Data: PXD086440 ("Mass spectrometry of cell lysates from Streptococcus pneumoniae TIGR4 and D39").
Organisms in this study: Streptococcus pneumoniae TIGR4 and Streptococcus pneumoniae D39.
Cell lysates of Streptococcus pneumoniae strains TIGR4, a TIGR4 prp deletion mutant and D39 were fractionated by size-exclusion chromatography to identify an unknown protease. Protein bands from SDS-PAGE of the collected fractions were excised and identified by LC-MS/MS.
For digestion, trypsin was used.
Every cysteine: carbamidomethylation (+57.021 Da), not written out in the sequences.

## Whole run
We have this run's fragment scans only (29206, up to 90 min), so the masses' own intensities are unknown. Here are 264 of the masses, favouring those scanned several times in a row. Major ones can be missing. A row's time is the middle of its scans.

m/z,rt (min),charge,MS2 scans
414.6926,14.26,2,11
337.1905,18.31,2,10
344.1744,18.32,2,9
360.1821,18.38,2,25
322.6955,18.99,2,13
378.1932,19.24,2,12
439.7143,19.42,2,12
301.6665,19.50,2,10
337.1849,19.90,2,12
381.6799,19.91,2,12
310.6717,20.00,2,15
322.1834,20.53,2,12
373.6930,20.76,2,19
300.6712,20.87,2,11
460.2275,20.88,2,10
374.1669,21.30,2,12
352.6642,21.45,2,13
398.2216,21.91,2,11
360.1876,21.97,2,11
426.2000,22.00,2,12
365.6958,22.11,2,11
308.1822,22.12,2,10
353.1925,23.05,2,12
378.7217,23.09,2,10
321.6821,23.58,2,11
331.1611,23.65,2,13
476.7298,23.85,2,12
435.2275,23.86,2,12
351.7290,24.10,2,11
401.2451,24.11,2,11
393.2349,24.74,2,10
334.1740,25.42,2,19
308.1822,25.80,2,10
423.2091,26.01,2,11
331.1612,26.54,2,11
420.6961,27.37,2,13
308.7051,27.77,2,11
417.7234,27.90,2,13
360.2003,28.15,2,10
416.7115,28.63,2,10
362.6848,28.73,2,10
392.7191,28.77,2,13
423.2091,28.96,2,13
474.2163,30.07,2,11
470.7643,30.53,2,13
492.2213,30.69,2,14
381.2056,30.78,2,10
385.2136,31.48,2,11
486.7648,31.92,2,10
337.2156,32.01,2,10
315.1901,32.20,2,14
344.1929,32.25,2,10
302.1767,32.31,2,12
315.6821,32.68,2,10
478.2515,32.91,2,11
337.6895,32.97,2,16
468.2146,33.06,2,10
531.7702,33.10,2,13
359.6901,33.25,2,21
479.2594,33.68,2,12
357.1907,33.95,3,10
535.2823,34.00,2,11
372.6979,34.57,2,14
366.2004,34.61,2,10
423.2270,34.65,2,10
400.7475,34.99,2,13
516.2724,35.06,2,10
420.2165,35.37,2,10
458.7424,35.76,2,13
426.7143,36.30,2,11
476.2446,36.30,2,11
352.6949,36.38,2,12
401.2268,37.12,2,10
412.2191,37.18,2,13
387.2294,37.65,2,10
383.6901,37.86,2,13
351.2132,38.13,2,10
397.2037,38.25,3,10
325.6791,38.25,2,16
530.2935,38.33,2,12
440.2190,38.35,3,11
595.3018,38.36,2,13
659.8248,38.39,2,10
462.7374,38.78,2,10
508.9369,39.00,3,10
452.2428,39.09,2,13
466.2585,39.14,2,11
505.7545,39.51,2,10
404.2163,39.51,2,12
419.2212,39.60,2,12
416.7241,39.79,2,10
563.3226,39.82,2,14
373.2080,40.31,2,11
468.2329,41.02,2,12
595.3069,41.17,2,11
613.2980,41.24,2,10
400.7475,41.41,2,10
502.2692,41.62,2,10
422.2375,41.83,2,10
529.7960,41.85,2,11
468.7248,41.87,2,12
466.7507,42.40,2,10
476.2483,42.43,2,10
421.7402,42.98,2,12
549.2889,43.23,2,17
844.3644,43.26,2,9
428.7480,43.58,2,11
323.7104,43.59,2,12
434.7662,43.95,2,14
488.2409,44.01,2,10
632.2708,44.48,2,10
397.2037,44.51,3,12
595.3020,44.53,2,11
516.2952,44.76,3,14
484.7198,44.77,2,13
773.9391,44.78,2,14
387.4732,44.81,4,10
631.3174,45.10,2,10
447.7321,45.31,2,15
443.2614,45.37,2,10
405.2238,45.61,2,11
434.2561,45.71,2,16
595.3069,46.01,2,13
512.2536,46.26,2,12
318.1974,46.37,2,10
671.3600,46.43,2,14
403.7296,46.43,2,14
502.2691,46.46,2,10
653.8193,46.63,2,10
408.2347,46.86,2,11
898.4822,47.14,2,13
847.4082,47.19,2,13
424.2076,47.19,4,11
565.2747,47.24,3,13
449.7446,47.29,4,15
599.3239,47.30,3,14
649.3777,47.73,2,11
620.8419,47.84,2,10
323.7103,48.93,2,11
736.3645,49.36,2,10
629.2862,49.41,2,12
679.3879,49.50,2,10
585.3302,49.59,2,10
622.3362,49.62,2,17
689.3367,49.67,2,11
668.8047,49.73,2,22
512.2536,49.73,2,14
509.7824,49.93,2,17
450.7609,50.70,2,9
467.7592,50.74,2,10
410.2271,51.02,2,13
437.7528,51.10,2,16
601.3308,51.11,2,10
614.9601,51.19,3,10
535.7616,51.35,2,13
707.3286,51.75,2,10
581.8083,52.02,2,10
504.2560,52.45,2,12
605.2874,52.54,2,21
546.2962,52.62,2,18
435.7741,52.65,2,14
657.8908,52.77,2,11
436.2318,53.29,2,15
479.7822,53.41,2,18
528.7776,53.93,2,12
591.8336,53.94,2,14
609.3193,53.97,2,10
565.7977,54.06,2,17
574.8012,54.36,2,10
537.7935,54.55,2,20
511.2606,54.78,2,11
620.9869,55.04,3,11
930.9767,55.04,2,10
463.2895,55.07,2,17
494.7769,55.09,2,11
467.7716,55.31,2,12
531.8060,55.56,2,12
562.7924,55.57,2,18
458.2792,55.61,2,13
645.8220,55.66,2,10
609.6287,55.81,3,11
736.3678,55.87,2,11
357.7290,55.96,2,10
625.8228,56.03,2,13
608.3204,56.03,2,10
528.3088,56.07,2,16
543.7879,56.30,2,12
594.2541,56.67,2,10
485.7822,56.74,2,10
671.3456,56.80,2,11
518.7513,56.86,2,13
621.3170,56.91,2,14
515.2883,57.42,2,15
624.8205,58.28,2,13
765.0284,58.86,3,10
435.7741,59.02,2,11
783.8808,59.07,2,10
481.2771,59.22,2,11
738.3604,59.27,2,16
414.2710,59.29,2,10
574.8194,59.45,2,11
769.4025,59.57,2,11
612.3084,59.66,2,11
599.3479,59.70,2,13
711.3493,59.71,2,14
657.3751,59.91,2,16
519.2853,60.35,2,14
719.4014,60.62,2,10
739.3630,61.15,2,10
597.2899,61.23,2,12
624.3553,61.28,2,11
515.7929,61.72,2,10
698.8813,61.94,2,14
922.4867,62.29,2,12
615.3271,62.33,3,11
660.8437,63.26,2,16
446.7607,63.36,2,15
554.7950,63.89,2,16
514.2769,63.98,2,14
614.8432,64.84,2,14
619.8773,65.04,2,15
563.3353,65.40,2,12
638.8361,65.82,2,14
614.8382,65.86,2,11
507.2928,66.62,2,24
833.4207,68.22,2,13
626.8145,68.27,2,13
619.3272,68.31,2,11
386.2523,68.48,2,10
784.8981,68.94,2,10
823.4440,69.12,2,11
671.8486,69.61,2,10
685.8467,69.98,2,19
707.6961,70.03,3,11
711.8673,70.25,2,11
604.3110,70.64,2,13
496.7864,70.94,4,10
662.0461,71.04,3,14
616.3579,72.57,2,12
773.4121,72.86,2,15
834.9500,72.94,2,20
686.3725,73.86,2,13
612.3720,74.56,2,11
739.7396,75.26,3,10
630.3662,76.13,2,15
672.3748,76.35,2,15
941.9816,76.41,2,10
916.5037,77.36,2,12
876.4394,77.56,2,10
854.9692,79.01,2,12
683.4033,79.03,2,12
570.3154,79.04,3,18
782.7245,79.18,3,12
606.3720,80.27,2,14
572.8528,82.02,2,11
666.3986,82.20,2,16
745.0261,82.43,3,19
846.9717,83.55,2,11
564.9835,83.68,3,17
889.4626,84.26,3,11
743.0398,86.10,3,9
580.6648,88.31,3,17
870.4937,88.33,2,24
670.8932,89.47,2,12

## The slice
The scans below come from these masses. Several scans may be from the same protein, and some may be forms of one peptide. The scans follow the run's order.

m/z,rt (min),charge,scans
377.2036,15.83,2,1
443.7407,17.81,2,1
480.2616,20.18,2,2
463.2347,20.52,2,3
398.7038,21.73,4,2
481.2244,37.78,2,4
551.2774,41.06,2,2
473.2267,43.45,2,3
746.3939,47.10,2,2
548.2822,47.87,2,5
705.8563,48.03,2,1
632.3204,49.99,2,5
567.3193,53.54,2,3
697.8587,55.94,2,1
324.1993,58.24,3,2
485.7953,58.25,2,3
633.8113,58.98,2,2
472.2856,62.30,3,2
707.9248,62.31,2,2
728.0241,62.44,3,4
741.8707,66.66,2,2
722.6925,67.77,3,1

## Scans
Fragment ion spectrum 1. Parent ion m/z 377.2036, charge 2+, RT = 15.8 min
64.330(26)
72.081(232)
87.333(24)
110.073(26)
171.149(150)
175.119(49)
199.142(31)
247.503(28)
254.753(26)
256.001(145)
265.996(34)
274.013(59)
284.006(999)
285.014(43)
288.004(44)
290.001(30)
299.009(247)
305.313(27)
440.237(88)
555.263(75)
Assignment: VVDGHAR (highly likely)
From: Protein translocase subunit SecA 1 (secA1, Q97PD6) (or a close relative)
Fragment annotation: imm. V (72.081), a2 (171.149), y4 (440.237), y5 (555.263), y1 (175.119), b2 (199.142), imm. H (110.073)

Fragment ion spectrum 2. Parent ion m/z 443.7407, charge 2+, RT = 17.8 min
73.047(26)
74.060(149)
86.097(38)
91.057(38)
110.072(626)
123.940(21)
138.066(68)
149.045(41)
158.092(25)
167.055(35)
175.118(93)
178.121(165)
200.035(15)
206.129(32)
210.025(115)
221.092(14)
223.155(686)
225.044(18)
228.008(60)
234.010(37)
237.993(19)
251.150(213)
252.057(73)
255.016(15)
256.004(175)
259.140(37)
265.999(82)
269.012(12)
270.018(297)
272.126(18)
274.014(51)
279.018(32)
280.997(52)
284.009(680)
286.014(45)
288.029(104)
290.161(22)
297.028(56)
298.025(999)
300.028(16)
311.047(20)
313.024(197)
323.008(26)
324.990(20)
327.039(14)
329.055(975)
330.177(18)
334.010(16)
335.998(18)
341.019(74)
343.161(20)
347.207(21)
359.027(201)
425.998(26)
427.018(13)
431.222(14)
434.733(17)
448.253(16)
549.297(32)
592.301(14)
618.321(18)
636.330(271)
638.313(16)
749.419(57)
Assignment: HISTTATR (almost certain)
From: Protein translocase subunit SecA 1 (secA1, Q97PD6) (or a close relative)
Fragment annotation: a2 (223.155), imm. H (110.072), y6 (636.330), b2 (251.150), imm. T (74.060), y1 (175.118), y7 (749.419), imm. L/I (86.097), y2-17 (259.140), y5 (549.297), y1-17 (158.092), y3 (347.207), y6-18 (618.321), y3-17 (330.177), prec-18(2+) (434.733), y4 (448.253), y4-17 (431.222)

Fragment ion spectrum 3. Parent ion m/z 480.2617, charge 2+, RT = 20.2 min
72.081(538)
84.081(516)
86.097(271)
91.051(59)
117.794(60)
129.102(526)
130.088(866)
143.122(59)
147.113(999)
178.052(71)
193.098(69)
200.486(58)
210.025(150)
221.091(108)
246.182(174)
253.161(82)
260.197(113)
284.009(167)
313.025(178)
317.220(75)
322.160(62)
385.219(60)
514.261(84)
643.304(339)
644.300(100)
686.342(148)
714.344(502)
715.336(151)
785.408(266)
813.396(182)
Assignment: LRDEEAVK (almost certain)
From: Protein translocase subunit SecA 1 (secA1, Q97PD6) (or a close relative)
Fragment annotation: y1 (147.113), y1-17 (130.088), imm. V (72.081), y1-18 (129.102), imm. K-17 (84.081), b6 (714.344), b5 (643.304), imm. L/I (86.097), b7 (813.396), y2 (246.182), a6 (686.342), b4 (514.261), b2-17 (253.161), y3 (317.220), b5(2+) (322.160), b3 (385.219)

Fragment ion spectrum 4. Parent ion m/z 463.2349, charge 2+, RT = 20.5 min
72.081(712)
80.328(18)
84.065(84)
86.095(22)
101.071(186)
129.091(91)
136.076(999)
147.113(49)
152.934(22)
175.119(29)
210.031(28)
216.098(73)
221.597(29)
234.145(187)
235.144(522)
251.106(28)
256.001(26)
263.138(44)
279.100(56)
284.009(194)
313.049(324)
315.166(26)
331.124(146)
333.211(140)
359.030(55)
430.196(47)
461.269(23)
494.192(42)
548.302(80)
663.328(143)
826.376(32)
Assignment: VYDSQVSK (almost certain)
From: Protein translocase subunit SecA 1 (secA1, Q97PD6) (or a close relative)
Fragment annotation: imm. Y (136.076), imm. V (72.081), a2 (235.144), y2 (234.145), imm. Q (101.071), int(DSQ) (331.124), y6 (663.328), y3 (333.211), y5 (548.302), int(SQ) (216.098), y1 (147.113), b2 (263.138), int(SQV) (315.166), y4 (461.269)

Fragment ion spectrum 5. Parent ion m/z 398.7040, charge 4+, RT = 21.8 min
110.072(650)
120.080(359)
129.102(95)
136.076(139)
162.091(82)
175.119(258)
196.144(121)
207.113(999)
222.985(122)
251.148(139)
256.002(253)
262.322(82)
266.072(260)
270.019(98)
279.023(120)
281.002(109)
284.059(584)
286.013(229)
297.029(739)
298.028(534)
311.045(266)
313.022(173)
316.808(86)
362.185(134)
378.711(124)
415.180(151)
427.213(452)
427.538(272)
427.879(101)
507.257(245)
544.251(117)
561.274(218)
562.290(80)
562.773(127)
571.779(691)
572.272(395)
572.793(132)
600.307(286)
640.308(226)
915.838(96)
Assignment: AQIHEQERPQAER (almost certain)
From: Protein translocase subunit SecA 1 (secA1, Q97PD6) (or a close relative)
Fragment annotation: y9(2+) (571.779), imm. H (110.072), y10(3+) (427.213), y5 (600.307), y1 (175.119), y8(2+) (507.257), y10(2+) (640.308), b5-18 (561.274), y9-18(2+) (562.773), y6(2+) (378.711)

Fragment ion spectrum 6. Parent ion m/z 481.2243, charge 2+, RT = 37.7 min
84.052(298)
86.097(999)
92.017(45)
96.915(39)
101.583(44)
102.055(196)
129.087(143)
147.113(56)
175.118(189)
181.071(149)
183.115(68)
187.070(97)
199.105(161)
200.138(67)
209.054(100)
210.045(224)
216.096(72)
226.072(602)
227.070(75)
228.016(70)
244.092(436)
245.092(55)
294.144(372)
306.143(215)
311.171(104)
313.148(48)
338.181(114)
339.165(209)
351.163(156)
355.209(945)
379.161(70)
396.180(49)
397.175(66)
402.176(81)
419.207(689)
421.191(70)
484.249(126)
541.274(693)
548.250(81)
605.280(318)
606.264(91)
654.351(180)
Assignment: ENLGEPM[Oxidation]R (almost certain)
From: UDP-N-acetylglucosamine 2-epimerase (non-hydrolyzing) (cps4I, A0A0H2UNF3)
Fragment annotation: imm. L/I (86.097), y3-64 (355.209), y5-64 (541.274), y3 (419.207), b2 (244.092), b3-18 (339.165), a1 (102.055), y1 (175.118), y4-64 (484.249), int(GE) (187.070), y3-17 (402.176), y4 (548.250), a2 (216.096), b4-17 (397.175)

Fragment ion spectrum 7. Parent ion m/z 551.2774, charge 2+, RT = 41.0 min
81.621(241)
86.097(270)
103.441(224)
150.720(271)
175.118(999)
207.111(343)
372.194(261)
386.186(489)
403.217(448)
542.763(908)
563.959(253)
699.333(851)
Assignment: RENLGEPMR (highly likely)
From: UDP-N-acetylglucosamine 2-epimerase (non-hydrolyzing) (cps4I, A0A0H2UNF3)
Fragment annotation: y1 (175.118), prec-17(2+) (542.763), b6 (699.333), y3-17 (386.186), y3 (403.217), imm. L/I (86.097), a3 (372.194)

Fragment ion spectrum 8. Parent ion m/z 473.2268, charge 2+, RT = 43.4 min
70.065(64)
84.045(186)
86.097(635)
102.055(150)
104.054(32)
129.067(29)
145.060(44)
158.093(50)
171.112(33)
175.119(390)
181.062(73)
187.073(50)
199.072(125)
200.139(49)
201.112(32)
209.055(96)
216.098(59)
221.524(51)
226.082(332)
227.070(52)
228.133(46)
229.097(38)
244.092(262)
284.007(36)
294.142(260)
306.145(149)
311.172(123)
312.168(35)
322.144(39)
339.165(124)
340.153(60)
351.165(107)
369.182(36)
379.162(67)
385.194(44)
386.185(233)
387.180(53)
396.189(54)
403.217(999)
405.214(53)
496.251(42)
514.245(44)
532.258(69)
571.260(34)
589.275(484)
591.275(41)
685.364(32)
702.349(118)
Compared with scan 6, this peptide measures about 16.00 Da lighter. Shared peaks include that scan's b2 and y1. Shifted by that mass: scan 6's y3 to 403.217, y4 to 532.258.
Assignment: ENLGEPMR (almost certain)
From: UDP-N-acetylglucosamine 2-epimerase (non-hydrolyzing) (cps4I, A0A0H2UNF3)
Fragment annotation: y3 (403.217), imm. L/I (86.097), y5 (589.275), y1 (175.119), b2-18 (226.082), b2 (244.092), y3-17 (386.185), imm. E-18 (84.045), a1 (102.055), b3-18 (339.165), y6 (702.349), y4 (532.258), imm. P (70.065), b3-17 (340.153), a2 (216.098), b4-18 (396.189), b2-17 (227.070), int(GE) (187.073), y1-17 (158.093), int(NL-28) (200.139), int(NL) (228.133), y4-18 (514.245), y5-18 (571.260), int(LG) (171.112), imm. M (104.054)

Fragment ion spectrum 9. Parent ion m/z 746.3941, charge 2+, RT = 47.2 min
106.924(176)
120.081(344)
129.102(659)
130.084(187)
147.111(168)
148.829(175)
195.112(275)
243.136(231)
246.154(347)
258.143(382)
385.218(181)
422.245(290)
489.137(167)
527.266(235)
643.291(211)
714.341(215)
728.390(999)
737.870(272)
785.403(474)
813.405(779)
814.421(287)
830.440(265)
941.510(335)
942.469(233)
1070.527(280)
Compared with scan 3, this peptide measures about 532.26 Da heavier. The peaks in common include scan 3's b3, b6, b7 and y1.
Assignment: LRDEEAVKEFQK (almost certain)
From: Protein translocase subunit SecA 1 (secA1, Q97PD6) (or a close relative)
Fragment annotation: b7 (813.405), y1-18 (129.102), y2-17 (258.143), imm. F (120.081), b8 (941.510), y3 (422.245), b9 (1070.527), prec-17(2+) (737.870), b9-17(2+) (527.266), b6 (714.341), y1-17 (130.084), b3 (385.218), y1 (147.111)

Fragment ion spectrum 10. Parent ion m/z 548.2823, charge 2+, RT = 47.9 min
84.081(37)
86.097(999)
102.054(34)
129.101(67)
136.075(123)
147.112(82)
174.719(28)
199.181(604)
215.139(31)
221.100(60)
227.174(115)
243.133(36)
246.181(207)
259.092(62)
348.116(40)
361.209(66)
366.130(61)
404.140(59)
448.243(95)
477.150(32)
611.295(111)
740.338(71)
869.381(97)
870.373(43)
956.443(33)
Assignment: IIEEYSDVK (almost certain)
From: UDP-N-acetylglucosamine 2-epimerase (non-hydrolyzing) (cps4I, A0A0H2UNF3)
Fragment annotation: imm. L/I (86.097), a2 (199.181), y2 (246.181), imm. Y (136.075), b2 (227.174), y5 (611.295), y7 (869.381), y4 (448.243), y1 (147.112), y6 (740.338), y1-18 (129.101), y3 (361.209), int(EE) (259.092), imm. K-17 (84.081), int(IE) (243.133), imm. E (102.054), int(IE-28) (215.139)

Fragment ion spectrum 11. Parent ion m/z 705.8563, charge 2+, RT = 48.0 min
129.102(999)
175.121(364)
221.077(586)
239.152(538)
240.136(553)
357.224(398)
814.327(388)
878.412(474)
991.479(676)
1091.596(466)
Assignment: KQVLQYDDVM[Oxidation]R (about even)
From: Protein translocase subunit SecA 1 (secA1, Q97PD6) (or a close relative), if the peptide is right
Fragment annotation: y8-64 (991.479), b2-17 (240.136), b2-18 (239.152), y3-64 (357.224), y6 (814.327), y1 (175.121)

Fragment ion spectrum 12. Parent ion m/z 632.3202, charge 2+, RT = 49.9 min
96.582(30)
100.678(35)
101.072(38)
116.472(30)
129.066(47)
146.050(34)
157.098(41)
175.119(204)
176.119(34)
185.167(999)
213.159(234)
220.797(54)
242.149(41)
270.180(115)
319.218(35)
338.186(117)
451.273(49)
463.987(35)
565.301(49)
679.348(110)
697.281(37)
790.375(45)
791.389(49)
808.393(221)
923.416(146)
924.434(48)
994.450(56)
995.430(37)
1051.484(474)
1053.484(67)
Assignment: LVGADENNIYR (almost certain)
From: UDP-N-acetylglucosamine 2-epimerase (non-hydrolyzing) (cps4I, A0A0H2UNF3)
Fragment annotation: a2 (185.167), y9 (1051.484), b2 (213.159), y6 (808.393), y1 (175.119), y7 (923.416), y2 (338.186), b3 (270.180), y5 (679.348), y8 (994.450), y4 (565.301), y3 (451.273), int(GA) (129.066), y6-18 (790.375), int(VG) (157.098)

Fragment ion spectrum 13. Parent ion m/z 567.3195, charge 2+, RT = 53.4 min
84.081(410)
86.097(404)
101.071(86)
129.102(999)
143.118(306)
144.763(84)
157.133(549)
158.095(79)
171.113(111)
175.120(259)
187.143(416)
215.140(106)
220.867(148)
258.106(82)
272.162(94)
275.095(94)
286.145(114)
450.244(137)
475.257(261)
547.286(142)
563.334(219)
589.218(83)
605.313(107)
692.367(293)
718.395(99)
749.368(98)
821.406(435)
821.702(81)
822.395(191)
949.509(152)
Assignment: AIKEELFQR (almost certain)
From: Protein translocase subunit SecA 1 (secA1, Q97PD6) (or a close relative)
Fragment annotation: a2 (157.133), y6 (821.406), imm. K-17 (84.081), imm. L/I (86.097), y5 (692.367), y7(2+) (475.257), y1 (175.120), y4 (563.334), y7 (949.509), y3 (450.244), imm. Q (101.071), y1-17 (158.095)

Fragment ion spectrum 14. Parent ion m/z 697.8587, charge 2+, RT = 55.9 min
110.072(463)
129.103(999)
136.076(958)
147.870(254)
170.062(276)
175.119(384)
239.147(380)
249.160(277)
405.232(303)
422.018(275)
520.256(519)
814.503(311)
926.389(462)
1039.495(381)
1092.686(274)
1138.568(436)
Assignment: KQVLQYDDVMR (almost certain)
From: Protein translocase subunit SecA 1 (secA1, Q97PD6) (or a close relative)
Fragment annotation: imm. Y (136.076), y4 (520.256), y7 (926.389), y9 (1138.568), y1 (175.119), y8 (1039.495), b2-18 (239.147), y3 (405.232)

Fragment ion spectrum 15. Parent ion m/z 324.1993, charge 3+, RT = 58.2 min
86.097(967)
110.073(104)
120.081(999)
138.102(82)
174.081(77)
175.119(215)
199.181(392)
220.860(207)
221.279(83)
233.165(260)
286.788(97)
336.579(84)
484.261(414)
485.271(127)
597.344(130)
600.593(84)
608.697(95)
Assignment: FILITAHR (highly likely)
From: UDP-N-acetylglucosamine 2-epimerase (non-hydrolyzing) (cps4I, A0A0H2UNF3)
Fragment annotation: imm. F (120.081), imm. L/I (86.097), y4 (484.261), a2 (233.165), y1 (175.119), y5 (597.344), imm. H (110.073)

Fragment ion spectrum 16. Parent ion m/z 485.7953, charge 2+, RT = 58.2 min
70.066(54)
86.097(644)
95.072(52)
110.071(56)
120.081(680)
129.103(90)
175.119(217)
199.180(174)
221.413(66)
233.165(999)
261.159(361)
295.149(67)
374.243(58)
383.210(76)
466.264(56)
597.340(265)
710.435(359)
Assignment: FILITAHR (almost certain)
From: UDP-N-acetylglucosamine 2-epimerase (non-hydrolyzing) (cps4I, A0A0H2UNF3)
Fragment annotation: a2 (233.165), imm. F (120.081), imm. L/I (86.097), b2 (261.159), y6 (710.435), y5 (597.340), y1 (175.119), y3 (383.210), y2-17 (295.149), b3 (374.243), imm. H (110.071)

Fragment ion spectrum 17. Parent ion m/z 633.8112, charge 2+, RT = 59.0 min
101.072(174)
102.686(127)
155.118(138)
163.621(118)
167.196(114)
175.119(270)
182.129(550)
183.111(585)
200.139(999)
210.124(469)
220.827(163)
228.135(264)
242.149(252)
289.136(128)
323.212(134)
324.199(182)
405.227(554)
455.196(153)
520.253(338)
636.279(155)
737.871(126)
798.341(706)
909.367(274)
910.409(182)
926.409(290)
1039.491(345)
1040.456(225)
Compared with scan 14, the neutral mass is about 128.10 Da lighter. The peaks in common include scan 14's y1, y3, y4, y7 and y8.
Assignment: QVLQYDDVMR (almost certain)
From: Protein translocase subunit SecA 1 (secA1, Q97PD6) (or a close relative)
Fragment annotation: a2 (200.139), y6 (798.341), y3 (405.227), b2-18 (210.124), y8 (1039.491), y4 (520.253), y7 (926.409), y7-17 (909.367), y1 (175.119), b2 (228.135), int(LQ) (242.149), a1 (101.072), y7-17(2+) (455.196), b3-18 (323.212), y2-17 (289.136)

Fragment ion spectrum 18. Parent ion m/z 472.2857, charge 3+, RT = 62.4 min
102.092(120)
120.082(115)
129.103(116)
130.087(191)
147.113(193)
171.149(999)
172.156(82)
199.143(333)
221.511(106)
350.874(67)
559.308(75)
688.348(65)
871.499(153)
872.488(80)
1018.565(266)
Assignment: VVVVFGTRPEAIK (highly likely)
From: UDP-N-acetylglucosamine 2-epimerase (non-hydrolyzing) (cps4I, A0A0H2UNF3)
Fragment annotation: a2 (171.149), b2 (199.143), y9 (1018.565), y1 (147.113), y1-17 (130.087), y8 (871.499), y1-18 (129.103), imm. F (120.082)

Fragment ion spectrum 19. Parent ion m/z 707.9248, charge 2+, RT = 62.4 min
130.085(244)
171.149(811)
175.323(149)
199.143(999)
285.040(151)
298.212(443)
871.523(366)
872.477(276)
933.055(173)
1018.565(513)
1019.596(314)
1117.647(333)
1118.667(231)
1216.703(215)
Assignment: VVVVFGTRPEAIK (highly likely)
From: UDP-N-acetylglucosamine 2-epimerase (non-hydrolyzing) (cps4I, A0A0H2UNF3)
Fragment annotation: b2 (199.143), a2 (171.149), y9 (1018.565), b3 (298.212), y1-17 (130.085), y11 (1216.703)

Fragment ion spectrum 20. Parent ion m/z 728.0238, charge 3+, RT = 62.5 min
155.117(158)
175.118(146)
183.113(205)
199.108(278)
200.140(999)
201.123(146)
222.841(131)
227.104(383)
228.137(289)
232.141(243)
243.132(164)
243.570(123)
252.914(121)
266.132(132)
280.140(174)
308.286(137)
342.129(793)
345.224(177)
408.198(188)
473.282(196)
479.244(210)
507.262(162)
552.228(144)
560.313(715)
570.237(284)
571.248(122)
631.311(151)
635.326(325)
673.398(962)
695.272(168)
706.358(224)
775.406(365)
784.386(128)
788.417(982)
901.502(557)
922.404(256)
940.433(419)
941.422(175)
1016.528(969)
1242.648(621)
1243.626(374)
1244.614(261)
Assignment: NIAAHQASM[Oxidation]PEDLDLSQIGR (almost certain)
From: Protein translocase subunit SecA 1 (secA1, Q97PD6)
Fragment annotation: a2 (200.140), y7 (788.417), y9 (1016.528), y6 (673.398), int(PED) (342.129), y5 (560.313), y11 (1242.648), y8 (901.502), b9 (940.433), int(PE) (227.104), b6 (635.326), b2 (228.137), int(PEDLD) (570.237), int(PE-28) (199.108), b9-18 (922.404), y2 (232.141), b7 (706.358), int(LS-18) (183.113), y4 (473.282), int(AAHQ) (408.198), y3 (345.224), int(AAH) (280.140), b5 (507.262), y1 (175.118), int(LS) (201.123)

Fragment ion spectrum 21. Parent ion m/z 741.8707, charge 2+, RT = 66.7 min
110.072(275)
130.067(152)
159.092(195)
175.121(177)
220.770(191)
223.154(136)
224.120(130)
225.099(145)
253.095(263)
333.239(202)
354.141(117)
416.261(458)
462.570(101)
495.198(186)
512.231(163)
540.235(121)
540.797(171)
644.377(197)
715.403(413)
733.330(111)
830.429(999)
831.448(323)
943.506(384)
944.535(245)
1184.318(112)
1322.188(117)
Assignment: WTDHIDALDQLR (almost certain)
From: Protein translocase subunit SecA 1 (secA1, Q97PD6) (or a close relative)
Fragment annotation: y7 (830.429), y3 (416.261), y6 (715.403), y8 (943.506), imm. H (110.072), int(DH) (253.095), y5 (644.377), imm. W (159.092), y1 (175.121), y9(2+) (540.797), int(DH-28) (225.099), int(TDH) (354.141)

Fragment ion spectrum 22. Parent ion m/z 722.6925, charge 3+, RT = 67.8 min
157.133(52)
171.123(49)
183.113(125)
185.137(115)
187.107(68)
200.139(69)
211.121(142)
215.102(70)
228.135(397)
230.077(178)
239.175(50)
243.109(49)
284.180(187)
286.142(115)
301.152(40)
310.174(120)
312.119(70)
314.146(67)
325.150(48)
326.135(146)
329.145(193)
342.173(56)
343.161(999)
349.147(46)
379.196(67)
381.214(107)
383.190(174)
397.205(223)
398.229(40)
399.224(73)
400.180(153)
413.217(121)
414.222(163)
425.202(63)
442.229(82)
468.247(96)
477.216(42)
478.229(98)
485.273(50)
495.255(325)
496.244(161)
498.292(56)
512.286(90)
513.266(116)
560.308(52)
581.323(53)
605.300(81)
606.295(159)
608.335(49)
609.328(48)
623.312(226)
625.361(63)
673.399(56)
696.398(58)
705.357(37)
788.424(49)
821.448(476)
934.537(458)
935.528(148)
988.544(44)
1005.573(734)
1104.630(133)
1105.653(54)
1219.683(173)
Relative to scan 20, the neutral mass is about 15.99 Da lighter. The peaks in common include that scan's b2, y5, y6 and y7.
Assignment: NIAAHQASMPEDLDLSQIGR (highly likely)
From: Protein translocase subunit SecA 1 (secA1, Q97PD6)
Fragment annotation: b2 (228.135), b8(2+) (397.205), a2 (200.139), y6 (673.399), y5 (560.308), y7 (788.424)

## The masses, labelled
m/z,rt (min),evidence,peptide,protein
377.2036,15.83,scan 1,VVDGHAR,secA1 (or a close relative)
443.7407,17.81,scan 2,HISTTATR,secA1 (or a close relative)
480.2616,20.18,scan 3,LRDEEAVK,secA1 (or a close relative)
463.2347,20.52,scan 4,VYDSQVSK,secA1 (or a close relative)
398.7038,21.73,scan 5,AQIHEQERPQAER,secA1 (or a close relative)
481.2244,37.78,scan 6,ENLGEPM[Oxidation]R,cps4I
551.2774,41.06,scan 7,RENLGEPMR,cps4I
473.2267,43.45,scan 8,ENLGEPMR,cps4I
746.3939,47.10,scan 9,LRDEEAVKEFQK,secA1 (or a close relative)
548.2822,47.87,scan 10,IIEEYSDVK,cps4I
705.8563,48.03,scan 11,KQVLQYDDVM[Oxidation]R (uncertain),"secA1 (or a close relative), if the peptide is right"
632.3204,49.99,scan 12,LVGADENNIYR,cps4I
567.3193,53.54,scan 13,AIKEELFQR,secA1 (or a close relative)
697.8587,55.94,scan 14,KQVLQYDDVMR,secA1 (or a close relative)
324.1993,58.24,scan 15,FILITAHR,cps4I
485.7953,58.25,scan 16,FILITAHR,cps4I
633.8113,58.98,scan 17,QVLQYDDVMR,secA1 (or a close relative)
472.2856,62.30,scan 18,VVVVFGTRPEAIK,cps4I
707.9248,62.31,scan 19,VVVVFGTRPEAIK,cps4I
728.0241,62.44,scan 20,NIAAHQASM[Oxidation]PEDLDLSQIGR,secA1
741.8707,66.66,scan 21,WTDHIDALDQLR,secA1 (or a close relative)
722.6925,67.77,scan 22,NIAAHQASMPEDLDLSQIGR,secA1

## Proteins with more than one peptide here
- Scans 1, 2, 3, 4, 5, 9, 13, 14, 17, 20, 21 and 22: 11 peptides of Protein translocase subunit SecA 1 (secA1, Q97PD6). These scans cover residues 594-604, 639-645, 681-689, 693-712, 723-734 and 777-817 of its 837 residues. 10 of the peptides could also come from a close relative. Scan 11 may belong here too.
- Scans 6, 7, 8, 10, 12, 15, 16, 18 and 19: 6 peptides of UDP-N-acetylglucosamine 2-epimerase (non-hydrolyzing) (cps4I, A0A0H2UNF3). These scans cover residues 4-16, 199-215, 224-232 and 316-326 of its 365 residues.